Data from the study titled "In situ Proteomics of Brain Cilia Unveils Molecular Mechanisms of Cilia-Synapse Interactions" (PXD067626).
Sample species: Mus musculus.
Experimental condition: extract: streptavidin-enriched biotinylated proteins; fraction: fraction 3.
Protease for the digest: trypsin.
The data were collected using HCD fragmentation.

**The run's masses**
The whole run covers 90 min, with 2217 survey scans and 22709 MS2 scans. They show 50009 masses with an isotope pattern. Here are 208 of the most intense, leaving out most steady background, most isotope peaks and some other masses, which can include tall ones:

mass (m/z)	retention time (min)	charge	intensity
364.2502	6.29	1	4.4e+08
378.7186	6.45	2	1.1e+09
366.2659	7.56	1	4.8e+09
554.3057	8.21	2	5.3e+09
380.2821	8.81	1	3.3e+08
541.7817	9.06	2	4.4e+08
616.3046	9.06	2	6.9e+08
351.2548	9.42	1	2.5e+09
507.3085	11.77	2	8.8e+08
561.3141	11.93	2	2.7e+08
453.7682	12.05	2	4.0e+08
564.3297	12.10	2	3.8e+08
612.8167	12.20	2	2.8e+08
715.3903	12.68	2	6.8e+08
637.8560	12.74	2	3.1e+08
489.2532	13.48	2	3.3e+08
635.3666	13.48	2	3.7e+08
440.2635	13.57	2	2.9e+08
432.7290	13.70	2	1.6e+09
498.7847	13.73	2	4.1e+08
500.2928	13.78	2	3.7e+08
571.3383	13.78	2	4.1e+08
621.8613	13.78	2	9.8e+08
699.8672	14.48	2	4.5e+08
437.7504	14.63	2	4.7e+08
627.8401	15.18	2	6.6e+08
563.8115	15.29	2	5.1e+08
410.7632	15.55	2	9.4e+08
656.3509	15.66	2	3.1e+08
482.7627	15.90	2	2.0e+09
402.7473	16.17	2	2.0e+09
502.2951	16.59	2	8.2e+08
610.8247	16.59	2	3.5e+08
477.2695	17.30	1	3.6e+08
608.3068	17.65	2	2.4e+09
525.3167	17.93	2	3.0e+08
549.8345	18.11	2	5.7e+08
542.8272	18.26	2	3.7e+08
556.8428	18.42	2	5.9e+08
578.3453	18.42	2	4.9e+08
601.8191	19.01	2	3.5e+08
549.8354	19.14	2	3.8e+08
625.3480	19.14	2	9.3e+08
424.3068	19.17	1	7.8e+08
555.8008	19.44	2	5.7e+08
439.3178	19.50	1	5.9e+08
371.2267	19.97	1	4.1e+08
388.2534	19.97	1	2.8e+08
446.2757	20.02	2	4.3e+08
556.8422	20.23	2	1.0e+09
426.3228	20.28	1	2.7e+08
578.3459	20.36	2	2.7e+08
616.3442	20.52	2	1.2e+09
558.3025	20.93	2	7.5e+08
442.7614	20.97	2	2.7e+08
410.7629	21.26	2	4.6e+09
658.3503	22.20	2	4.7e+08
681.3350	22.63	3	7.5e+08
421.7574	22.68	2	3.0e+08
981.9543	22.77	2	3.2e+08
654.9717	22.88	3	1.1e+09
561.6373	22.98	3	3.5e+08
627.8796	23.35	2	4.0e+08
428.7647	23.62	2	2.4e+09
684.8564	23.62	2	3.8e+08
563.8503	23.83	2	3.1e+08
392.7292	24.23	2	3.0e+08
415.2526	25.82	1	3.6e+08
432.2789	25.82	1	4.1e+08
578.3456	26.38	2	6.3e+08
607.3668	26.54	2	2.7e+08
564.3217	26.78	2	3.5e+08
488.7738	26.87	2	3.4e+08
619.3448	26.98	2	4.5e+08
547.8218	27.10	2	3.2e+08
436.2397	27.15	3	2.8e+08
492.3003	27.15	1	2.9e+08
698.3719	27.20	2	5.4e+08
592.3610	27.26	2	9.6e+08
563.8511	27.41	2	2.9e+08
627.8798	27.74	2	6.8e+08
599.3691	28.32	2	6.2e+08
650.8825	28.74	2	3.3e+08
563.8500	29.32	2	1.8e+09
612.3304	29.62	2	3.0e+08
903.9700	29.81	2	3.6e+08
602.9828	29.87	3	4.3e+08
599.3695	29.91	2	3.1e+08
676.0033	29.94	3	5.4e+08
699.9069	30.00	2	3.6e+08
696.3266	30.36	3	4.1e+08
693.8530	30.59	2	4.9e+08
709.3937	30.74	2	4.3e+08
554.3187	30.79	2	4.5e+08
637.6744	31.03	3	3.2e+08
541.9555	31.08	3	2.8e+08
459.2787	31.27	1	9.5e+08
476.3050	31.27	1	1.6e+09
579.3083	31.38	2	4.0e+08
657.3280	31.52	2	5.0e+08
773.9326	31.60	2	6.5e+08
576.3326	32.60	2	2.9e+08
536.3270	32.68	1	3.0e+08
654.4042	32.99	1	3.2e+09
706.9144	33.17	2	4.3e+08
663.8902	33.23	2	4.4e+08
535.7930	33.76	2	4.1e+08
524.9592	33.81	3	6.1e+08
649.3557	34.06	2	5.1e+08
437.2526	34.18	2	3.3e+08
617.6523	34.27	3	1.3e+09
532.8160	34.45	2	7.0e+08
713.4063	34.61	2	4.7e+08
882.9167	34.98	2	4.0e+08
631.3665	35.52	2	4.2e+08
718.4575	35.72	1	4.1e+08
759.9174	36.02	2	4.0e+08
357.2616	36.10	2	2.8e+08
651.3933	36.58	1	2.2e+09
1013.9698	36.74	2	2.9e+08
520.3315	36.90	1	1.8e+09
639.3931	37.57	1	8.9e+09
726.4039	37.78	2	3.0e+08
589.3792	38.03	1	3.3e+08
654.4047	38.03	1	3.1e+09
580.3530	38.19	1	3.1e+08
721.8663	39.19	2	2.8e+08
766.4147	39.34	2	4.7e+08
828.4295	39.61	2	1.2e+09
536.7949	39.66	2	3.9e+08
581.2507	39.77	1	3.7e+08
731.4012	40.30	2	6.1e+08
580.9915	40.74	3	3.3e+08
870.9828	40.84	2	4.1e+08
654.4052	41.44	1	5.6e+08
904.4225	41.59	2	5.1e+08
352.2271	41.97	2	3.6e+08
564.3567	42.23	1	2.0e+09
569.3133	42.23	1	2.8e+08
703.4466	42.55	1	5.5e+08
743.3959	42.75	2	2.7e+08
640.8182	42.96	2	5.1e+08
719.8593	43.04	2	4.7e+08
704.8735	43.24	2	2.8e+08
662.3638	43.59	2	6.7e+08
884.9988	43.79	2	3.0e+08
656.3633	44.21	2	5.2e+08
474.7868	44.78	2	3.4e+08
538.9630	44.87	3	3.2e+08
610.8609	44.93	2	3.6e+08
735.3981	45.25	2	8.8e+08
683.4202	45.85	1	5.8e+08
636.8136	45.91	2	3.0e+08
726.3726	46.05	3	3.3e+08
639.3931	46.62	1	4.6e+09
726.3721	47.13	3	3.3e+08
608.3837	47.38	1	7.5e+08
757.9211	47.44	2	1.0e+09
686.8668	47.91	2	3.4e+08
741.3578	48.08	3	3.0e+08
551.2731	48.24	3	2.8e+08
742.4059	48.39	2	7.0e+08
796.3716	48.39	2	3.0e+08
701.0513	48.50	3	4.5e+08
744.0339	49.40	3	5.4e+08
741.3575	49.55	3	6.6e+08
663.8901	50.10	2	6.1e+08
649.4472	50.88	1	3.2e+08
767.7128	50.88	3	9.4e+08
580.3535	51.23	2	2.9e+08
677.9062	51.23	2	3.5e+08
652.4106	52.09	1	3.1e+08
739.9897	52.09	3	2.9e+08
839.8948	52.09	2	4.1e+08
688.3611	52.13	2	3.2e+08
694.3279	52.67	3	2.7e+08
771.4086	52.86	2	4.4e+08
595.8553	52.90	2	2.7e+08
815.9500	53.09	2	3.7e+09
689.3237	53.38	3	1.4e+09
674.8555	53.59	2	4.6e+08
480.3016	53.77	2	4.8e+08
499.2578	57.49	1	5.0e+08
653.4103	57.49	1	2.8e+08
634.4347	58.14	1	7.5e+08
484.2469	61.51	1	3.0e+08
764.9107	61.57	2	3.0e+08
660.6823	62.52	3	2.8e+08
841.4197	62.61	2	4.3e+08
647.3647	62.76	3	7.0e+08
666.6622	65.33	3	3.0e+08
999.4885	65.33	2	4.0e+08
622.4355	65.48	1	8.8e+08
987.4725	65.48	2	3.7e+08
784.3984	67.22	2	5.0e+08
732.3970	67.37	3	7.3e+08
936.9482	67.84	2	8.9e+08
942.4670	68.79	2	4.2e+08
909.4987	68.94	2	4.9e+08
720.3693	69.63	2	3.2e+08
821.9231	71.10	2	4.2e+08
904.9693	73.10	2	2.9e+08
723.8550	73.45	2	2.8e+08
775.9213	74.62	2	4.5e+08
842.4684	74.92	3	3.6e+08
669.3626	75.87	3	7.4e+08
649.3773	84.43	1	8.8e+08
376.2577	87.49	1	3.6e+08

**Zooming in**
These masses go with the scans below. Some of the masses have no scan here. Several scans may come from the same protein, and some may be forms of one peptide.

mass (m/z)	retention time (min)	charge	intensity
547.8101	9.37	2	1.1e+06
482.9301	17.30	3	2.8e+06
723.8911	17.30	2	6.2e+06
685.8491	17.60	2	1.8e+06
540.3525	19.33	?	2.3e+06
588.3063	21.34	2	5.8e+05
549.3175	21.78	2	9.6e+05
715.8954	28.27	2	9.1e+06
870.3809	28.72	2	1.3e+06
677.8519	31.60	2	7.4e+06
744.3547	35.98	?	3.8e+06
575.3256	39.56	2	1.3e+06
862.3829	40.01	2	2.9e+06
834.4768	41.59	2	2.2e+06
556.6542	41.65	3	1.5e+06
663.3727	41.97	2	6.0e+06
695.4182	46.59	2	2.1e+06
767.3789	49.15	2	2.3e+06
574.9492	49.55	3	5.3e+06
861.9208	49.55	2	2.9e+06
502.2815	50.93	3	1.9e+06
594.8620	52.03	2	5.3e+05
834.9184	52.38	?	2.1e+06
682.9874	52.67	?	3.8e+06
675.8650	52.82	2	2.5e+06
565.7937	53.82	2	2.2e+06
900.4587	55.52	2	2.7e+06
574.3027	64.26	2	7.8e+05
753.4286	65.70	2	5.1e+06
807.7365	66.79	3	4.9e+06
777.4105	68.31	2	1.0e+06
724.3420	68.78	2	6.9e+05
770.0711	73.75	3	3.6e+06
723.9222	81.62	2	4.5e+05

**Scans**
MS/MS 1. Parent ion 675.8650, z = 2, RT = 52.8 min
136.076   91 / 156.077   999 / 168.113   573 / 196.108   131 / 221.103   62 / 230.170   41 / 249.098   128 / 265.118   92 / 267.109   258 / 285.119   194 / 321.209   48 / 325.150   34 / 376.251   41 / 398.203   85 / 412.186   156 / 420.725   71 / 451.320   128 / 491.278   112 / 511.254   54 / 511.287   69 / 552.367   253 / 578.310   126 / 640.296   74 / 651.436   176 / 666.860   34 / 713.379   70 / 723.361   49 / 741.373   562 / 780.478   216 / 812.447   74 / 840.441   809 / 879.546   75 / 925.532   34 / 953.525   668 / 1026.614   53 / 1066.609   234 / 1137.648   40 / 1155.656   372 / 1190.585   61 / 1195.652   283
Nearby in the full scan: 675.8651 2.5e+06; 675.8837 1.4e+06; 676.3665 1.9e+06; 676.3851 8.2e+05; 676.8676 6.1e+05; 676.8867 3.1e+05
Labelled peaks: 156.08 -> y1, 285.12 -> y2, 398.20 -> y3, 511.29 -> y4, 376.25 -> b1, 491.28 -> b2, 578.31 -> b3, 741.37 -> b4, 840.44 -> b5, 953.53 -> b6, 1066.61 -> b7, 1195.65 -> b8, 267.11 -> y2-H2O, 723.36 -> b4-H2O, 713.38 -> a4, 812.45 -> a5, 925.53 -> a6, 666.86 -> p-H2O++, 136.08 -> imm Y
Best hit: [TMTpro]-ADSYVLLEH
Match confidence: high
Source protein: Anaphase-promoting complex subunit 5 (Anapc5, Q8BTZ4)

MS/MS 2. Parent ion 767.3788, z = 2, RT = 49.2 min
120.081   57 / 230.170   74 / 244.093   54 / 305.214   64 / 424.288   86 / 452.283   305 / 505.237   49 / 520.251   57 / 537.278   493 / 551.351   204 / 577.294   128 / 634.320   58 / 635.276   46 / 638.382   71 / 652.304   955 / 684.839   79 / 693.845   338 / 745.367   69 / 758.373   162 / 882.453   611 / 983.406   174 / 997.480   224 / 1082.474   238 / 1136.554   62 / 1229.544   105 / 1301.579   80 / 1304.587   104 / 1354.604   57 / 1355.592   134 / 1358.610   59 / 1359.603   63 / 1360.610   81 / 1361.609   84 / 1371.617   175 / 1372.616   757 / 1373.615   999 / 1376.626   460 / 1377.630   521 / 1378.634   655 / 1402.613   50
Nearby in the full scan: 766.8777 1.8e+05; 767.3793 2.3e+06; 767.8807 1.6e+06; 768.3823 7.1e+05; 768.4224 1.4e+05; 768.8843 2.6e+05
Labelled peaks: 537.28 -> y4, 652.30 -> y5, 983.41 -> y8, 1082.47 -> y9, 452.28 -> b1, 551.35 -> b2, 638.38 -> b3, 882.45 -> b5, 997.48 -> b6, 577.29 -> b7++, 634.32 -> b8++, 684.84 -> b9++, 520.25 -> y4-NH3, 635.28 -> y5-NH3, 1136.55 -> b7-NH3, 424.29 -> a1, 758.37 -> p-H2O++, 120.08 -> imm F, 305.21 -> whole tag
Best hit: [TMTpro]-FVSEDDRNTF
Match confidence: high
Source protein: Heat shock 70 kDa protein 4 (Hspa4, Q61316)

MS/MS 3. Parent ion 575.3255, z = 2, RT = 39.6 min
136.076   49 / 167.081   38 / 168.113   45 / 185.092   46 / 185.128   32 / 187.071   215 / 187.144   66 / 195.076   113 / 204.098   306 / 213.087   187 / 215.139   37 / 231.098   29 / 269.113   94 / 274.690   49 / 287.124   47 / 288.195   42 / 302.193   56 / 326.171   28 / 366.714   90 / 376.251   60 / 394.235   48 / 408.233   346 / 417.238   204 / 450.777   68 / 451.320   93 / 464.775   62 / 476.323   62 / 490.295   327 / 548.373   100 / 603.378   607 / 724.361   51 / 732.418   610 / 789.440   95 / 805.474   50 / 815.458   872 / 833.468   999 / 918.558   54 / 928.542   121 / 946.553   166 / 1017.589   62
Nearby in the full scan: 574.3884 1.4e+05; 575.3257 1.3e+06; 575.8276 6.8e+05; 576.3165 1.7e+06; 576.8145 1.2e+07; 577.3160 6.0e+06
Labelled peaks: 204.10 -> y2, 376.25 -> b1, 490.30 -> b3, 603.38 -> b4, 732.42 -> b5, 833.47 -> b6, 946.55 -> b7, 1017.59 -> b8, 187.07 -> y2-NH3, 815.46 -> b6-H2O, 928.54 -> b7-H2O, 805.47 -> a6, 918.56 -> a7, 185.13 -> internal IA, 187.14 -> internal TI-CO, 213.09 -> internal ET-H2O, 215.14 -> internal TI, 231.10 -> internal ET
Best hit: [TMTpro]-AGGIETIAN
Match confidence: high
Source protein: Heat shock 70 kDa protein 4 (Hspa4, Q61316) (or a close relative)

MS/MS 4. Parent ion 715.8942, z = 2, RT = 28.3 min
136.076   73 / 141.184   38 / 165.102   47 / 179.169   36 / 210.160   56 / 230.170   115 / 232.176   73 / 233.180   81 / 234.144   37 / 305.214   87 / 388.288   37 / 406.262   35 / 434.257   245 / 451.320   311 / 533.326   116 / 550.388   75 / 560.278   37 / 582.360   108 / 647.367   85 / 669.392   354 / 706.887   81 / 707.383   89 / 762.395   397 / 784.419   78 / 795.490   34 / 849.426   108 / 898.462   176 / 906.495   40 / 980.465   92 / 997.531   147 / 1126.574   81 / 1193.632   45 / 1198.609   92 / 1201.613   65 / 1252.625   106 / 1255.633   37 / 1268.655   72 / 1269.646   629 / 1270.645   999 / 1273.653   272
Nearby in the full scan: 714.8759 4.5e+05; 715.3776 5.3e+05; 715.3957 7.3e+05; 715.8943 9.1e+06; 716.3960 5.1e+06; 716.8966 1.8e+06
Labelled peaks: 451.32 -> y1, 582.36 -> y2, 669.39 -> y3, 784.42 -> y4, 898.46 -> y5, 997.53 -> y6, 434.26 -> b1, 533.33 -> b2, 647.37 -> b3, 762.40 -> b4, 849.43 -> b5, 980.47 -> b6, 406.26 -> a1, 706.89 -> p-H2O++, 707.38 -> p-NH3++, 305.21 -> whole tag
Best hit: [TMTpro]-EVNDSMK[TMTpro]
Match confidence: high
Source protein: Exportin-7 (Xpo7, Q9EPK7)

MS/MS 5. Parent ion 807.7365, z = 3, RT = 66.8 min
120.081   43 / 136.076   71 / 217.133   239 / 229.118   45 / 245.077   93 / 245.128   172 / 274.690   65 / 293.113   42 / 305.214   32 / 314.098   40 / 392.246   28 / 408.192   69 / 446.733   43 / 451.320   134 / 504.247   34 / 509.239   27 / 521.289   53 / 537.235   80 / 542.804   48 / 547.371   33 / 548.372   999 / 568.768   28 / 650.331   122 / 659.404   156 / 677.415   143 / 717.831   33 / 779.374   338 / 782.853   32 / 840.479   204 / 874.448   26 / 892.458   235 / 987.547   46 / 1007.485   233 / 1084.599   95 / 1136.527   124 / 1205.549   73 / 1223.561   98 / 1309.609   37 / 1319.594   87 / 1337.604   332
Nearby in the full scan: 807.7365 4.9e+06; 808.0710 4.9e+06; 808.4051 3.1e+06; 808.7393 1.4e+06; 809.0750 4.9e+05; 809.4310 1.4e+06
Labelled peaks: 451.32 -> y1, 548.37 -> y2, 274.69 -> y2++, 677.42 -> y3, 840.48 -> y4, 987.55 -> y5, 1084.60 -> y6, 542.80 -> y6++, 392.25 -> b1, 521.29 -> b2, 650.33 -> b3, 779.37 -> b4, 892.46 -> b5, 1007.49 -> b6, 1136.53 -> b7, 1223.56 -> b8, 1337.60 -> b9, 659.40 -> y3-H2O, 874.45 -> b5-H2O, 1205.55 -> b8-H2O, 1319.59 -> b9-H2O, 1309.61 -> a9, 217.13 -> internal PF-CO, 229.12 -> internal LD, 245.08 -> internal DE, 245.13 -> internal PF, 293.11 -> internal YE, 408.19 -> internal PFY, 537.24 -> internal PFYE, 120.08 -> imm F, 136.08 -> imm Y, 305.21 -> whole tag
Best hit: [TMTpro]-SEEELDESNPFYEPK[TMTpro]
Match confidence: high
Source protein: EH domain-binding protein 1 (Ehbp1, Q69ZW3)

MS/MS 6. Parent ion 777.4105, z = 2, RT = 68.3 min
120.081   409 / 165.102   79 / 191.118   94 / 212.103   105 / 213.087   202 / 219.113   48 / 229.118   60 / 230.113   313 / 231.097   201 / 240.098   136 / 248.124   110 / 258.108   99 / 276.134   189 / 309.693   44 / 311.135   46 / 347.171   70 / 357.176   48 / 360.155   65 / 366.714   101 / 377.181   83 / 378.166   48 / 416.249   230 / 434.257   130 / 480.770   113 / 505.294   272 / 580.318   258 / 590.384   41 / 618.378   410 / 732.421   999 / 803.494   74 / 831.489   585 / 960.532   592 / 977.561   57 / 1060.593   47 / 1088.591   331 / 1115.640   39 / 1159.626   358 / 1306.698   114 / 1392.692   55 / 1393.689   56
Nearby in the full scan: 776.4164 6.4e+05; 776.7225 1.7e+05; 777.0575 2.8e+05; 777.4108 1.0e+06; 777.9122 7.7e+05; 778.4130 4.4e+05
Labelled peaks: 248.12 -> y2, 434.26 -> b1, 505.29 -> b2, 618.38 -> b3, 732.42 -> b4, 831.49 -> b5, 960.53 -> b6, 1088.59 -> b7, 1159.63 -> b8, 1306.70 -> b9, 230.11 -> y2-H2O, 231.10 -> y2-NH3, 377.18 -> y3-H2O, 378.17 -> y3-NH3, 590.38 -> a3, 803.49 -> a5, 1060.59 -> a7, 191.12 -> internal AF-CO, 219.11 -> internal AF, 229.12 -> internal VE, 240.10 -> internal EQ-H2O, 258.11 -> internal EQ, 276.13 -> internal FQ, 347.17 -> internal QAF, 357.18 -> internal VEQ, 120.08 -> imm F
Best hit: [TMTpro]-EAINVEQAFQT
Match confidence: high
Source protein: Ras-related protein Rab-7a (Rab7a, P51150)

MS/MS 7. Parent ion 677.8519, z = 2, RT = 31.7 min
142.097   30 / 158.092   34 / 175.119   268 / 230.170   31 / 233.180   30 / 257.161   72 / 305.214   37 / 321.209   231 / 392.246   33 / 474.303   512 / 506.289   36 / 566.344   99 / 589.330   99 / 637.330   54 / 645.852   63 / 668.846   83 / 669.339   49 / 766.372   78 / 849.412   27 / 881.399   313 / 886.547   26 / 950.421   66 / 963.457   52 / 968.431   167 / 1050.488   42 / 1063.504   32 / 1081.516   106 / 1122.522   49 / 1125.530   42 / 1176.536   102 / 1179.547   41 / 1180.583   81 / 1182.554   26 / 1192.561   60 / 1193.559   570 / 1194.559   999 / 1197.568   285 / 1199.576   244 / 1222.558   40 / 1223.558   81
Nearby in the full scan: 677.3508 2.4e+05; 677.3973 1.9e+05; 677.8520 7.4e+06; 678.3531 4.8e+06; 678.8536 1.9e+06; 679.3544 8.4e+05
Labelled peaks: 175.12 -> y1, 474.30 -> y4, 589.33 -> y5, 849.41 -> y7, 963.46 -> y8, 392.25 -> b1, 506.29 -> b2, 637.33 -> b3, 766.37 -> b4, 881.40 -> b5, 968.43 -> b6, 1081.52 -> b7, 1180.58 -> b8, 158.09 -> y1-NH3, 257.16 -> y2-NH3, 950.42 -> b6-H2O, 1063.50 -> b7-H2O, 668.85 -> p-H2O++, 669.34 -> p-NH3++, 305.21 -> whole tag
Best hit: [TMTpro]-SNMEDSIVR
Match confidence: high
Source protein: Cullin-5 (Cul5, Q9D5V5)

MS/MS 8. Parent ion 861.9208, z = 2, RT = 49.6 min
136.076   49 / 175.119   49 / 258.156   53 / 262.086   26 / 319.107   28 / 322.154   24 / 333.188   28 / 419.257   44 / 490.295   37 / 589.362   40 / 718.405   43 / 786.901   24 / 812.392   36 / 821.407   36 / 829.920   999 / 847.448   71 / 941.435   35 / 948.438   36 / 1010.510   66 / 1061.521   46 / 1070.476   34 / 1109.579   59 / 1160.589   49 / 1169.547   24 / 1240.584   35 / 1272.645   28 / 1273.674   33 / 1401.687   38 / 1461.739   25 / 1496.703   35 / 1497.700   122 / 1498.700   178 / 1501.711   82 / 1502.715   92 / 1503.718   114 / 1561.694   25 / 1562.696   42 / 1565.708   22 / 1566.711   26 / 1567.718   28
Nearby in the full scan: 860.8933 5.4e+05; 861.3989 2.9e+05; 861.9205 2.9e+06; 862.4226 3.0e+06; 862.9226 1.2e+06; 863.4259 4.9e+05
Labelled peaks: 175.12 -> y1, 322.15 -> y2, 419.26 -> b1, 490.30 -> b2, 589.36 -> b3, 718.41 -> b4, 847.45 -> b5, 1010.51 -> b6, 1109.58 -> b7, 1272.65 -> b8, 1401.69 -> b9, 258.16 -> y2-CH4SO, 812.39 -> y6-CH4SO, 941.44 -> y7-CH4SO, 1070.48 -> y8-CH4SO, 1169.55 -> y9-CH4SO, 1240.58 -> y10-CH4SO, 829.92 -> p-CH4SO++, 136.08 -> imm Y
Best hit: [TMTpro]-NAVEEYVYEM[Oxidation]R
Match confidence: high
Source protein: Heat shock 70 kDa protein 4 (Hspa4, Q61316)

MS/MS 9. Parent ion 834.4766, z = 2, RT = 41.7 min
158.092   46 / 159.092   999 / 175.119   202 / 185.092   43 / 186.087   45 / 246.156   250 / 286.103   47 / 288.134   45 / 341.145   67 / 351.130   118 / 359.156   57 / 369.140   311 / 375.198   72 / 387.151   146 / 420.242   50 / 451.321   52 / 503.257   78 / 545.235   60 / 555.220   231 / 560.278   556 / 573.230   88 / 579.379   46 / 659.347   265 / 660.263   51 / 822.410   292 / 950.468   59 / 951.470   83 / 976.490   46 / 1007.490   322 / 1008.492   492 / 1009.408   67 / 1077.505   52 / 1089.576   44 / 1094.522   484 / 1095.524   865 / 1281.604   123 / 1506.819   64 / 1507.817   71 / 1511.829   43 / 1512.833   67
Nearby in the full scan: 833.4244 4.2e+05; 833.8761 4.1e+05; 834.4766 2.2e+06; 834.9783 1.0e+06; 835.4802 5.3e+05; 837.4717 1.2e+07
Labelled peaks: 451.32 -> y1, 579.38 -> y2, 420.24 -> b1, 976.49 -> b7, 1089.58 -> b8
Best hit: [TMTpro]-DVEEAGALQK[TMTpro]
Match confidence: fairly high
Source protein: Rab proteins geranylgeranyltransferase component A 1 (Chm, Q9QXG2)

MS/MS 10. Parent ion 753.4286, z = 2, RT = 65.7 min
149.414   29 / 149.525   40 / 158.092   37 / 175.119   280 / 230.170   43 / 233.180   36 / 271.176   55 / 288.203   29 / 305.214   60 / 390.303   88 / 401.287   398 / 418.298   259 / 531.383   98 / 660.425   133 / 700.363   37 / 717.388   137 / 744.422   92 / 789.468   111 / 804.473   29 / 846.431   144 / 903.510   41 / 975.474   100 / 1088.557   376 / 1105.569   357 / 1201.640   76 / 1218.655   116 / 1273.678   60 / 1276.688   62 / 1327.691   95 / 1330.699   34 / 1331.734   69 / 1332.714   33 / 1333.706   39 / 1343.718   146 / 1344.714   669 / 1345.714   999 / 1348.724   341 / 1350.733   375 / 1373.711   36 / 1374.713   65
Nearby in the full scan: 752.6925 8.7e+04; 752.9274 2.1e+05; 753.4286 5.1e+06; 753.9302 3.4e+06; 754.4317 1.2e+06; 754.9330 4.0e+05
Labelled peaks: 175.12 -> y1, 288.20 -> y2, 401.29 -> y3, 717.39 -> y6, 846.43 -> y7, 975.47 -> y8, 1088.56 -> y9, 418.30 -> b1, 531.38 -> b2, 660.43 -> b3, 789.47 -> b4, 903.51 -> b5, 1105.57 -> b7, 1218.66 -> b8, 1331.73 -> b9, 158.09 -> y1-NH3, 271.18 -> y2-NH3, 700.36 -> y6-NH3, 390.30 -> a1, 744.42 -> p-H2O++, 305.21 -> whole tag
Best hit: [TMTpro]-ILEENSDLIR
Match confidence: high
Source protein: Elongation factor-like GTPase 1 (Efl1, Q8C0D5)

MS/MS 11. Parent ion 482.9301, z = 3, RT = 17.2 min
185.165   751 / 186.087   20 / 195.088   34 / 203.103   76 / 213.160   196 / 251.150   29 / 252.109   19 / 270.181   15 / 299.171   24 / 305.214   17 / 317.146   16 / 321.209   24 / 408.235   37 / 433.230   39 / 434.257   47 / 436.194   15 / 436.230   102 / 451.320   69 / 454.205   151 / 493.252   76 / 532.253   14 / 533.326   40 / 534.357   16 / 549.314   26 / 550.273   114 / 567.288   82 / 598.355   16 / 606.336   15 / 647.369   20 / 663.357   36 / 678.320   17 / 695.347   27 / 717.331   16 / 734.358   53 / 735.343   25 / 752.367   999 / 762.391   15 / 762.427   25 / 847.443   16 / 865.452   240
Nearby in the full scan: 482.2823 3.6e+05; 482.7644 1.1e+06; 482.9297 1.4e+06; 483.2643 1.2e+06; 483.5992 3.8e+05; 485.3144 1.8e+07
Against scan 4, this peptide measures about 15.99 Da heavier. Shared peaks include scan 4's b1, b2, b3, b4 and y1. Shifted by that mass: scan 4's y2 to 598.36.
Labelled peaks: 451.32 -> y1, 598.36 -> y2, 434.26 -> b1, 533.33 -> b2, 647.37 -> b3, 762.39 -> b4, 534.36 -> y2-CH4SO, 305.21 -> whole tag
Best hit: [TMTpro]-EVNDSM[Oxidation]K[TMTpro]
Match confidence: fairly high
Source protein: Exportin-7 (Xpo7, Q9EPK7)

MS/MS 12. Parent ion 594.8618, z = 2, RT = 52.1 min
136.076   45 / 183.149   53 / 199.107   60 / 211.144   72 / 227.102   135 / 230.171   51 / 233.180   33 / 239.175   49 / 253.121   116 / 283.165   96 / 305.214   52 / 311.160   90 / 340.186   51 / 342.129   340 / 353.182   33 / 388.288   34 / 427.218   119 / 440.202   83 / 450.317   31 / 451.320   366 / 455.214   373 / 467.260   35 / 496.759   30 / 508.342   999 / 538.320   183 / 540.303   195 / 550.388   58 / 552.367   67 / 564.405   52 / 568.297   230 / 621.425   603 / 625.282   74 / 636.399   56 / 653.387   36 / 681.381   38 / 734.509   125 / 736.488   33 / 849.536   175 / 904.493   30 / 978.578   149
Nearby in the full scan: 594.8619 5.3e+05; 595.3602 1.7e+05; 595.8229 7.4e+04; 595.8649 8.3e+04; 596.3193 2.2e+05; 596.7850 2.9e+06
Labelled peaks: 451.32 -> y1, 508.34 -> y2, 621.43 -> y3, 734.51 -> y4, 849.54 -> y5, 978.58 -> y6, 538.32 -> y7++, 211.14 -> b2, 340.19 -> b3, 455.21 -> b4, 568.30 -> b5, 681.38 -> b6, 183.15 -> a2, 427.22 -> a4, 540.30 -> a5, 653.39 -> a6, 199.11 -> internal PE-CO, 227.10 -> internal PE, 342.13 -> internal PED, 305.21 -> whole tag
Best hit: IPEDILGK[TMTpro]
Match confidence: low
Other possibilities: LPEDILGK[TMTpro] [low]
Source protein: Dual specificity mitogen-activated protein kinase kinase 2 (Map2k2, Q63932) (or a close relative)

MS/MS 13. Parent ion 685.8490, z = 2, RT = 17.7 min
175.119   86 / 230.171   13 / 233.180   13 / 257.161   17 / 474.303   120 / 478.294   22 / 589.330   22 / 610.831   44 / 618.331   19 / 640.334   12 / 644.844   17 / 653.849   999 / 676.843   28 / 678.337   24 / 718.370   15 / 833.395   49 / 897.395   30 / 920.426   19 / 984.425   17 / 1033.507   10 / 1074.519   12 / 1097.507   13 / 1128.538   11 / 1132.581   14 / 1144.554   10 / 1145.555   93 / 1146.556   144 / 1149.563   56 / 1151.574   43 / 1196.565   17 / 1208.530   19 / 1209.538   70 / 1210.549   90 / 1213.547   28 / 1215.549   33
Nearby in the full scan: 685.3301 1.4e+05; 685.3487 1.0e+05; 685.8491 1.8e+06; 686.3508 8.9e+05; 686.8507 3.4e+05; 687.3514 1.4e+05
Compared with scan 7, the neutral mass is about 15.99 Da heavier. Shared peaks include scan 7's y1, y4 and y5. Moved by the same mass: scan 7's b5 to 897.40, b6 to 984.43, b7 to 1097.51.
Labelled peaks: 175.12 -> y1, 474.30 -> y4, 589.33 -> y5, 718.37 -> y6, 897.40 -> b5, 984.43 -> b6, 1097.51 -> b7, 257.16 -> y2-NH3, 833.40 -> b5-CH4SO, 920.43 -> b6-CH4SO, 1033.51 -> b7-CH4SO, 1132.58 -> b8-CH4SO, 478.29 -> a2, 653.85 -> p-CH4SO++, 676.84 -> p-H2O++
Best hit: [TMTpro]-SNM[Oxidation]EDSIVR
Match confidence: high
Source protein: Cullin-5 (Cul5, Q9D5V5)

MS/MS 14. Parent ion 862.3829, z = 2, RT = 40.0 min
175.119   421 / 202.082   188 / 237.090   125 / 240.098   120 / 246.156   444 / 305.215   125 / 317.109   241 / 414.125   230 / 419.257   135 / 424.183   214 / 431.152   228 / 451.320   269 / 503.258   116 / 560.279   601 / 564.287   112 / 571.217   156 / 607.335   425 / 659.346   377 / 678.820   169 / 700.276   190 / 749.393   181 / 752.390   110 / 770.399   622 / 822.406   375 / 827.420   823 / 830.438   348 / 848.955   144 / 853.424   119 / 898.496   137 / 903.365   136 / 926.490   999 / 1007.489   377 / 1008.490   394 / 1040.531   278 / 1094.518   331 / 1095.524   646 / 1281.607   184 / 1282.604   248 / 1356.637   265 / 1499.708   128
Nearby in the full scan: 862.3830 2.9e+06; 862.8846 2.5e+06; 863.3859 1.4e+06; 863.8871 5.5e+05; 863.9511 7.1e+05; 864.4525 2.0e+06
Labelled peaks: 237.09 -> y2, 419.26 -> b1, 607.34 -> b3, 770.40 -> b4, 827.42 -> b5, 926.49 -> b6, 1040.53 -> b7, 1356.64 -> b10, 752.39 -> b4-H2O, 898.50 -> a6, 317.11 -> internal SND, 431.15 -> internal NSND, 305.22 -> whole tag
Best hit: [TMTpro]-NSTYGVNSNDMMS
Match confidence: high
Source protein: Exportin-7 (Xpo7, Q9EPK7)

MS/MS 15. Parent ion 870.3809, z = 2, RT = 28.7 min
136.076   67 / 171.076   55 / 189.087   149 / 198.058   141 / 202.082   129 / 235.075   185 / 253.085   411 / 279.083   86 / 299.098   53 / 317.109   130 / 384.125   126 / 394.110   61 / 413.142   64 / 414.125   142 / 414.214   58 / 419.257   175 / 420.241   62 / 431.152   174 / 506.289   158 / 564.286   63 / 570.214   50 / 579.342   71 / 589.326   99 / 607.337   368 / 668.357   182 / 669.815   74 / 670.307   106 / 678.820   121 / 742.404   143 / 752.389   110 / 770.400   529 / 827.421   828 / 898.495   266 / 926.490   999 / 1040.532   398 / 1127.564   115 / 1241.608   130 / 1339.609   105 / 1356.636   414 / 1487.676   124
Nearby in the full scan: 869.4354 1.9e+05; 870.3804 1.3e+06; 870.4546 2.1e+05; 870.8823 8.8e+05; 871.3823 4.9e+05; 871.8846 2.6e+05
Against scan 14, the neutral mass is about 16.00 Da heavier. Recurring here: scan 14's b1, b3, b4, b5, b6, b7 and b10. Shifted by that mass: that scan's y2 to 253.09.
Labelled peaks: 253.09 -> y2, 384.13 -> y3, 419.26 -> b1, 506.29 -> b2, 607.34 -> b3, 770.40 -> b4, 827.42 -> b5, 926.49 -> b6, 1040.53 -> b7, 1127.56 -> b8, 1241.61 -> b9, 1356.64 -> b10, 1487.68 -> b11, 189.09 -> y2-CH4SO, 235.08 -> y2-H2O, 589.33 -> b3-H2O, 752.39 -> b4-H2O, 1339.61 -> b10-NH3, 579.34 -> a3, 742.40 -> a4, 898.50 -> a6, 202.08 -> internal NS, 279.08 -> internal MM[Oxidation], 299.10 -> internal SND-H2O, 317.11 -> internal SND, 394.11 -> internal DMM[Oxidation], 431.15 -> internal NSND, 136.08 -> imm Y
Best hit: [TMTpro]-NSTYGVNSNDMM[Oxidation]S
Match confidence: high
Source protein: Exportin-7 (Xpo7, Q9EPK7)

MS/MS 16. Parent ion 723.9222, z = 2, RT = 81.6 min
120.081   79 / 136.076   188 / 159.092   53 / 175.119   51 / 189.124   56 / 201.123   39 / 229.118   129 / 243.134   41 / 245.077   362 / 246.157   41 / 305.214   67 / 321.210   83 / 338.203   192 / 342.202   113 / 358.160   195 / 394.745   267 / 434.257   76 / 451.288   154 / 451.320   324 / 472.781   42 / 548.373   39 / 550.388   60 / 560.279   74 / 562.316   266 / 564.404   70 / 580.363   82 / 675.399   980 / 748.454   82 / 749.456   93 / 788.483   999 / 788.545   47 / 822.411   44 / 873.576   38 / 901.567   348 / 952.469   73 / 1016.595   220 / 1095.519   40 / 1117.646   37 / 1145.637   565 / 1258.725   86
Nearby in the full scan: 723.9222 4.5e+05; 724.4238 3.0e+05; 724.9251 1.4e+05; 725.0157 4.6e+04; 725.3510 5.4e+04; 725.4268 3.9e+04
Labelled peaks: 189.12 -> y2, 434.26 -> b1, 562.32 -> b2, 675.40 -> b3, 788.48 -> b4, 901.57 -> b5, 1016.60 -> b6, 1145.64 -> b7, 1258.73 -> b8, 873.58 -> a5, 1117.65 -> a7, 201.12 -> internal LD-CO, 229.12 -> internal LD, 243.13 -> internal EL, 245.08 -> internal DE, 342.20 -> internal LLD, 358.16 -> internal LDE, 305.21 -> whole tag
Best hit: [TMTpro]-EQLLLDELVA
Match confidence: high
Source protein: EH domain-binding protein 1 (Ehbp1, Q69ZW3)

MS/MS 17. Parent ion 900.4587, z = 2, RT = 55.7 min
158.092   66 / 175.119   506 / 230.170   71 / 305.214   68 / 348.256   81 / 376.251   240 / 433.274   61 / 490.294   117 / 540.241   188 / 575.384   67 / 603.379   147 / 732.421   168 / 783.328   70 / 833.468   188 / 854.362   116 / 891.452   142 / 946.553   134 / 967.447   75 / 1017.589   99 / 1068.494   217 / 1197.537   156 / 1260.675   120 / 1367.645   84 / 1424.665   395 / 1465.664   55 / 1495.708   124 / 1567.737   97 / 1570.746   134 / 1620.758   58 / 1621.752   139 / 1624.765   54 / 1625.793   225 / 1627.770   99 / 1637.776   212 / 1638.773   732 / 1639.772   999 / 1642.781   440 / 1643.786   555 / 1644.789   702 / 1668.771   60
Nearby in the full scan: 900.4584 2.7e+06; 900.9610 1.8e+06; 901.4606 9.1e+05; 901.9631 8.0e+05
Relative to scan 3, the neutral mass is about 650.27 Da heavier. Recurring here: that scan's b1, b3, b4, b5, b6, b7 and b8. Moved by the same mass: scan 3's y2 to 854.36 (y7 here).
Labelled peaks: 175.12 -> y1, 540.24 -> y4, 783.33 -> y6, 854.36 -> y7, 967.45 -> y8, 1068.49 -> y9, 1197.54 -> y10, 1367.65 -> y12, 1424.67 -> y13, 376.25 -> b1, 433.27 -> b2, 490.29 -> b3, 603.38 -> b4, 732.42 -> b5, 833.47 -> b6, 946.55 -> b7, 1017.59 -> b8, 1260.68 -> b10, 1625.79 -> b13, 158.09 -> y1-NH3, 348.26 -> a1, 575.38 -> a4, 891.45 -> p-H2O++, 305.21 -> whole tag
Best hit: [TMTpro]-AGGIETIANEYSDR
Match confidence: high
Source protein: Heat shock 70 kDa protein 4 (Hspa4, Q61316)

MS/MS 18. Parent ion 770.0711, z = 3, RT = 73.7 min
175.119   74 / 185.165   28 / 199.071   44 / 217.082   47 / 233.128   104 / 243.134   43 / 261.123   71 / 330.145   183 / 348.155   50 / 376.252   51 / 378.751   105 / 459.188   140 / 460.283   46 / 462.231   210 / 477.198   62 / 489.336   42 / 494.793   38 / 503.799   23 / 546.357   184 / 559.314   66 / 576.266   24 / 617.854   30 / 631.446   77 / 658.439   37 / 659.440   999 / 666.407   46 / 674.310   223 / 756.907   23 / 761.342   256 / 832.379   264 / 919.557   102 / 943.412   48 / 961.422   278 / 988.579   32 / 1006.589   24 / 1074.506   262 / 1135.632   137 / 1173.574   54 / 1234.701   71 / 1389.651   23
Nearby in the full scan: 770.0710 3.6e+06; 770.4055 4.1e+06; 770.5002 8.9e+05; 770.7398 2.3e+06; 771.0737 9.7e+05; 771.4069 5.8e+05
Labelled peaks: 175.12 -> y1, 462.23 -> y4, 674.31 -> y6, 761.34 -> y7, 832.38 -> y8, 961.42 -> y9, 1074.51 -> y10, 1173.57 -> y11, 1389.65 -> y13, 376.25 -> b1, 489.34 -> b2, 546.36 -> b3, 659.44 -> b4, 919.56 -> b6, 1006.59 -> b7, 1135.63 -> b8, 1234.70 -> b9, 943.41 -> y9-H2O, 988.58 -> b7-H2O, 631.45 -> a4, 199.07 -> internal SE-H2O, 217.08 -> internal SE, 233.13 -> internal PY-CO, 243.13 -> internal IE, 261.12 -> internal PY, 330.15 -> internal PYS-H2O, 348.16 -> internal PYS, 477.20 -> internal PYSE, 576.27 -> internal PYSEV
Best hit: [TMTpro]-ALGLPYSEVIEASPDGTER
Match confidence: high
Source protein: Probable leucine--tRNA ligase, mitochondrial (Lars2, Q8VDC0)

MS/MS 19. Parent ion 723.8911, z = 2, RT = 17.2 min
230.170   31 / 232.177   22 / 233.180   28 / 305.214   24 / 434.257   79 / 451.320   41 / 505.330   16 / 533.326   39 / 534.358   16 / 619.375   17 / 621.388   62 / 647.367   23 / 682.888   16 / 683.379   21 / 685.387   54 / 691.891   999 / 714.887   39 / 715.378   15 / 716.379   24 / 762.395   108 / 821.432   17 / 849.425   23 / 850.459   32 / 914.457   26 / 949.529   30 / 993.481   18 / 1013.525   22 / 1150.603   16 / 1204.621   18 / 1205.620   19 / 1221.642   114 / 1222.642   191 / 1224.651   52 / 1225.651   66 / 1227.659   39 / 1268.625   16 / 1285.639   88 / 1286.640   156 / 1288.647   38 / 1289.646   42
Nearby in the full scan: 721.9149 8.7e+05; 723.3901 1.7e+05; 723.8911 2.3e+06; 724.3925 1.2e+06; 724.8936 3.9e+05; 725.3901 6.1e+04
Same neutral mass as scan 11, at another charge and at about the same time. Recurring here: scan 11's b1, b2, b3, b4 and y1.
Labelled peaks: 451.32 -> y1, 685.39 -> y3, 914.46 -> y5, 1013.53 -> y6, 434.26 -> b1, 533.33 -> b2, 647.37 -> b3, 762.40 -> b4, 849.43 -> b5, 534.36 -> y2-CH4SO, 621.39 -> y3-CH4SO, 850.46 -> y5-CH4SO, 949.53 -> y6-CH4SO, 505.33 -> a2, 619.38 -> a3, 821.43 -> a5, 691.89 -> p-CH4SO++, 714.89 -> p-H2O++, 715.38 -> p-NH3++, 305.21 -> whole tag
Best hit: [TMTpro]-EVNDSM[Oxidation]K[TMTpro]
Match confidence: high
Source protein: Exportin-7 (Xpo7, Q9EPK7)

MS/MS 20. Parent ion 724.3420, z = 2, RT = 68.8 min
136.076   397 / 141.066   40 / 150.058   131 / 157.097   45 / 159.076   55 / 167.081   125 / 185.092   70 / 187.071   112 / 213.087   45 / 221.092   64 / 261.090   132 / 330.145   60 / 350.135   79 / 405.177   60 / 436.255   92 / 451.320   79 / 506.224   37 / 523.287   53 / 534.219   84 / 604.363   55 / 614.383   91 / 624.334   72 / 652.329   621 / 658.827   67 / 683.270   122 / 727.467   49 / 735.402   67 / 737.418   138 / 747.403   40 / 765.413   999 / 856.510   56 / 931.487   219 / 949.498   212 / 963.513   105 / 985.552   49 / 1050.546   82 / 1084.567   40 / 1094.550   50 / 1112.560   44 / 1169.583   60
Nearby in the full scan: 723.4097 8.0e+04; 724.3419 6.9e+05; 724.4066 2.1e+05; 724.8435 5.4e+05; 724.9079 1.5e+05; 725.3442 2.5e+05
Labelled peaks: 150.06 -> y1, 683.27 -> y6, 436.26 -> b1, 523.29 -> b2, 652.33 -> b3, 765.41 -> b4, 949.50 -> b6, 1112.56 -> b7, 1169.58 -> b8, 261.09 -> y2-H2O, 747.40 -> b4-H2O, 931.49 -> b6-H2O, 1094.55 -> b7-H2O, 624.33 -> a3, 737.42 -> a4, 1084.57 -> a7, 157.10 -> internal PS-CO, 159.08 -> internal GE-CO, 167.08 -> internal PS-H2O, 185.09 -> internal PS, 187.07 -> internal GE, 221.09 -> internal YG, 350.14 -> internal YGE, 405.18 -> internal PSYG, 534.22 -> internal PSYGE, 136.08 -> imm Y
Best hit: [TMTpro]-MSELPSYGEM
Match confidence: high
Source protein: EH domain-binding protein 1 (Ehbp1, Q69ZW3)

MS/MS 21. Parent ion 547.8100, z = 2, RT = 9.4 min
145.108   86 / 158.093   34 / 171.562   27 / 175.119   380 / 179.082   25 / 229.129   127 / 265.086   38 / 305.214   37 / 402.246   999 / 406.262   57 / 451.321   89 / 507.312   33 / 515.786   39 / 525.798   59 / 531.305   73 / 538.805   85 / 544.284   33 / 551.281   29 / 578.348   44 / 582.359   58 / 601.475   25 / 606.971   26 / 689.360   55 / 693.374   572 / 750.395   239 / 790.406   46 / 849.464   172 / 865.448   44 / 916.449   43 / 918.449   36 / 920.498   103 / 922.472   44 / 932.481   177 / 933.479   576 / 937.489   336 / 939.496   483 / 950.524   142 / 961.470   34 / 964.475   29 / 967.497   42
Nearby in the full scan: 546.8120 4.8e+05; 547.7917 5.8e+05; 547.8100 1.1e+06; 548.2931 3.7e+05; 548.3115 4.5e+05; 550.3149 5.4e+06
Labelled peaks: 175.12 -> y1, 402.25 -> y4, 689.36 -> y7, 406.26 -> b1, 507.31 -> b2, 578.35 -> b3, 693.37 -> b4, 750.40 -> b5, 849.46 -> b6, 920.50 -> b7, 158.09 -> y1-NH3, 229.13 -> y2-NH3, 538.81 -> p-H2O++, 305.21 -> whole tag
Best hit: [TMTpro]-TTADGVAR
Match confidence: high
Source protein: Glutamate receptor 3 (Gria3, Q9Z2W9)

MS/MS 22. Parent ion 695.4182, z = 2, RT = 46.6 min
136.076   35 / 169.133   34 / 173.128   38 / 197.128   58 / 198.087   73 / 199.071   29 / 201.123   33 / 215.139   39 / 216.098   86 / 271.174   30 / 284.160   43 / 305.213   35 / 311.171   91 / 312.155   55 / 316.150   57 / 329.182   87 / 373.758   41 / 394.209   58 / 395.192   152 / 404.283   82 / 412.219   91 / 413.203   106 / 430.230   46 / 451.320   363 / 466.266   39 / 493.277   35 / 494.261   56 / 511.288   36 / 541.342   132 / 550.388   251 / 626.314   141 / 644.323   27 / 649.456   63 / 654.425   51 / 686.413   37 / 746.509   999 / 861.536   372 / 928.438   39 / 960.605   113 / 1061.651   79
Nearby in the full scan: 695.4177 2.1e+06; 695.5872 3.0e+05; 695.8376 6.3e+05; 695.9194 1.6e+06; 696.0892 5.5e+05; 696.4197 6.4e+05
Labelled peaks: 451.32 -> y1, 550.39 -> y2, 649.46 -> y3, 746.51 -> y4, 861.54 -> y5, 960.61 -> y6, 1061.65 -> y7, 216.10 -> b2, 329.18 -> b3, 430.23 -> b4, 644.32 -> b6, 198.09 -> b2-H2O, 199.07 -> b2-NH3, 311.17 -> b3-H2O, 312.16 -> b3-NH3, 412.22 -> b4-H2O, 413.20 -> b4-NH3, 511.29 -> b5-H2O, 626.31 -> b6-H2O, 686.41 -> p-H2O++, 169.13 -> internal PV-CO, 173.13 -> internal SL-CO, 197.13 -> internal PV, 201.12 -> internal SL, 215.14 -> internal LT, 316.15 -> internal TVD, 305.21 -> whole tag
Best hit: QSLTVDPVVK[TMTpro]
Match confidence: high
Source protein: Heat shock 70 kDa protein 4 (Hspa4, Q61316)

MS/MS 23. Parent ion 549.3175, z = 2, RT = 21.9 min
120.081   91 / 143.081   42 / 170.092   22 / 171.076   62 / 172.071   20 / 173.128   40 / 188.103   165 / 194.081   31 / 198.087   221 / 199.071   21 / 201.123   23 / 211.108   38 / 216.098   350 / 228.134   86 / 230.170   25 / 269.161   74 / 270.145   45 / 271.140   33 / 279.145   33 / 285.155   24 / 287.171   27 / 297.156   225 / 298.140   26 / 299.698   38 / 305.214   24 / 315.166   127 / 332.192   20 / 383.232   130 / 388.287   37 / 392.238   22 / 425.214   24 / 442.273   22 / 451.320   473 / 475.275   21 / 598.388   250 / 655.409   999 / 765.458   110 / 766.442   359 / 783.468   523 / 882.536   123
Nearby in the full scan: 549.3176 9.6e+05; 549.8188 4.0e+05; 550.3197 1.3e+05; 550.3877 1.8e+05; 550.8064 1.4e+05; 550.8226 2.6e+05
Labelled peaks: 451.32 -> y1, 598.39 -> y2, 655.41 -> y3, 783.47 -> y4, 392.24 -> y4++, 882.54 -> y5, 216.10 -> b2, 315.17 -> b3, 765.46 -> y4-H2O, 766.44 -> y4-NH3, 198.09 -> b2-H2O, 199.07 -> b2-NH3, 297.16 -> b3-H2O, 298.14 -> b3-NH3, 425.21 -> b4-H2O, 188.10 -> a2, 287.17 -> a3, 173.13 -> internal TV-CO, 201.12 -> internal TV, 228.13 -> internal VQ, 285.16 -> internal VQG, 120.08 -> imm F, 305.21 -> whole tag
Best hit: NTVQGFK[TMTpro]
Match confidence: high
Source protein: Heat shock 70 kDa protein 4 (Hspa4, Q61316)

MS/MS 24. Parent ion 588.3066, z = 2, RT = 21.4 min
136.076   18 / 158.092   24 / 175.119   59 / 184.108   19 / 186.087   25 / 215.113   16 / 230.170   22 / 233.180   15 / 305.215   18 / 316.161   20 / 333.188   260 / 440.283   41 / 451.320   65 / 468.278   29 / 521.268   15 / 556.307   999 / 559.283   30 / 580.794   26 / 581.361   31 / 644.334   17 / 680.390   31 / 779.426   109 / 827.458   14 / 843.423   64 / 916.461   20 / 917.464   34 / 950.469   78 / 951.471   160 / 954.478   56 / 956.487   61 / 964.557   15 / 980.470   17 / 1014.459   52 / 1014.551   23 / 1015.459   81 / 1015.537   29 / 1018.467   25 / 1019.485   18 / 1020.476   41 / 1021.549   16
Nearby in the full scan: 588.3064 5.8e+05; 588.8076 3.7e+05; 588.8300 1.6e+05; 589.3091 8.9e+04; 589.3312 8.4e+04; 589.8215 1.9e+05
Labelled peaks: 175.12 -> y1, 333.19 -> y3, 468.28 -> b1, 581.36 -> b2, 843.42 -> b4, 158.09 -> y1-NH3, 215.11 -> y2-NH3, 316.16 -> y3-NH3, 644.33 -> y6-CH4SO, 779.43 -> b4-CH4SO, 440.28 -> a1, 556.31 -> p-CH4SO++, 136.08 -> imm Y, 305.22 -> whole tag
Best hit: [TMTpro]-YLM[Oxidation]DTGR
Match confidence: fairly high
Source protein: EH domain-binding protein 1 (Ehbp1, Q69ZW3)

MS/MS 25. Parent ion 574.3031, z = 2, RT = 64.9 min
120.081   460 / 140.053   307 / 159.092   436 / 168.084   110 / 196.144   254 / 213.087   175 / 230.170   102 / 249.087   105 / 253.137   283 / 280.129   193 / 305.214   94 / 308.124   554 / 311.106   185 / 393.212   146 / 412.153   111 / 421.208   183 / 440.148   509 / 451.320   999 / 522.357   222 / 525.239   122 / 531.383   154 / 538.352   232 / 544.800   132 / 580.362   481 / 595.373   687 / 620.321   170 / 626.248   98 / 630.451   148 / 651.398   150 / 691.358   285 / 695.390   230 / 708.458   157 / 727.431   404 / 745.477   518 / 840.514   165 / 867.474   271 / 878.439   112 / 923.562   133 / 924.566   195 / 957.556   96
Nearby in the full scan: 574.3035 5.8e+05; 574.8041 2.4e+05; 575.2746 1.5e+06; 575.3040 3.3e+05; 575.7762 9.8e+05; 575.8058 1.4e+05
Labelled peaks: no ion series assigned
Best hit: no peptide assigned

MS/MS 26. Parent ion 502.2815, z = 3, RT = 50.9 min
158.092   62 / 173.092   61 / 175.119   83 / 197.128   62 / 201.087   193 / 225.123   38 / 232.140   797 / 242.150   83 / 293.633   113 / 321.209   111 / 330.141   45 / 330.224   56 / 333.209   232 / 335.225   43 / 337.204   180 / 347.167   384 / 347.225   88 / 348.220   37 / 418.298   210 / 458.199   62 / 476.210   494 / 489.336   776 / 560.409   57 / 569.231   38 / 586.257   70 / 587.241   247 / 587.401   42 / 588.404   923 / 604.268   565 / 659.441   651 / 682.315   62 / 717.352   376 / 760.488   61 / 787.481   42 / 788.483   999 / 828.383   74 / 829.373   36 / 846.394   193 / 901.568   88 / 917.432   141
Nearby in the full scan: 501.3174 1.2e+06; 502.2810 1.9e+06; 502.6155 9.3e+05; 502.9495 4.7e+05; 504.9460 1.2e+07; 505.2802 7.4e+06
Labelled peaks: no ion series assigned
Best hit: not identified

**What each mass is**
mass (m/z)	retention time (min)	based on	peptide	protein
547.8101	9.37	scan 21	[TMTpro]-TTADGVAR	Gria3
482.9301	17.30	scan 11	[TMTpro]-EVNDSM[Oxidation]K[TMTpro]	Xpo7
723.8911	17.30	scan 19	[TMTpro]-EVNDSM[Oxidation]K[TMTpro]	Xpo7
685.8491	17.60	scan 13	[TMTpro]-SNM[Oxidation]EDSIVR	Cul5
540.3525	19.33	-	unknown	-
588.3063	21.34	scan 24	[TMTpro]-YLM[Oxidation]DTGR	Ehbp1
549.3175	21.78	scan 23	NTVQGFK[TMTpro]	Hspa4
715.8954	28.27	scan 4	[TMTpro]-EVNDSMK[TMTpro]	Xpo7
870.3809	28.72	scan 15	[TMTpro]-NSTYGVNSNDMM[Oxidation]S	Xpo7
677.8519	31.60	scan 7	[TMTpro]-SNMEDSIVR	Cul5
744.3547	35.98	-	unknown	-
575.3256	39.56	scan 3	[TMTpro]-AGGIETIAN	Hspa4 (or a close relative)
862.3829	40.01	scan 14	[TMTpro]-NSTYGVNSNDMMS	Xpo7
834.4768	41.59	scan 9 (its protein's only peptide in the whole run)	[TMTpro]-DVEEAGALQK[TMTpro]	Chm (rests on one peptide)
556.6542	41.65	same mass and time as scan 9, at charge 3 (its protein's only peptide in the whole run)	[TMTpro]-DVEEAGALQK[TMTpro]	Chm (rests on one peptide)
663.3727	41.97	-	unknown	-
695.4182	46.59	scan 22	QSLTVDPVVK[TMTpro]	Hspa4
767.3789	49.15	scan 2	[TMTpro]-FVSEDDRNTF	Hspa4
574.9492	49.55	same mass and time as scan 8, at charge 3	[TMTpro]-NAVEEYVYEM[Oxidation]R	Hspa4
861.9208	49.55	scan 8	[TMTpro]-NAVEEYVYEM[Oxidation]R	Hspa4
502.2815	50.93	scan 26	unknown	-
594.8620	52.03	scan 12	IPEDILGK[TMTpro] (I or L uncertain)	Map2k2 (or a close relative)
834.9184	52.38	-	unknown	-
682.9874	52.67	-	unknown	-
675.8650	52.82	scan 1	[TMTpro]-ADSYVLLEH	Anapc5
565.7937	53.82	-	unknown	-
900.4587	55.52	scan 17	[TMTpro]-AGGIETIANEYSDR	Hspa4
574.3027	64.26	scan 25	unknown	-
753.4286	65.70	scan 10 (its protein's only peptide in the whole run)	[TMTpro]-ILEENSDLIR	Efl1 (rests on one peptide)
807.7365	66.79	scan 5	[TMTpro]-SEEELDESNPFYEPK[TMTpro]	Ehbp1
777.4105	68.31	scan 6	[TMTpro]-EAINVEQAFQT	Rab7a
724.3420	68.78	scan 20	[TMTpro]-MSELPSYGEM	Ehbp1
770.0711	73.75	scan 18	[TMTpro]-ALGLPYSEVIEASPDGTER	Lars2
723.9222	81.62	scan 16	[TMTpro]-EQLLLDELVA	Ehbp1

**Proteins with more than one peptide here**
- Scans 2, 3, 8, 17, 22 and 23: 6 peptides of Heat shock 70 kDa protein 4 (Hspa4, Q61316). These scans cover residues 20-33, 62-68, 620-630, 640-649 and 756-765 of its 841 residues. 1 of the peptides could also come from a close relative.
- Scans 4, 11, 14, 15 and 19: 2 peptides of Exportin-7 (Xpo7, Q9EPK7). These scans cover residues 1068-1087 of its 1087 residues.
- Scans 5, 16, 20 and 24: 4 peptides of EH domain-binding protein 1 (Ehbp1, Q69ZW3). These scans cover residues 361-375, 885-894, 1101-1107 and 1175-1184 of its 1231 residues.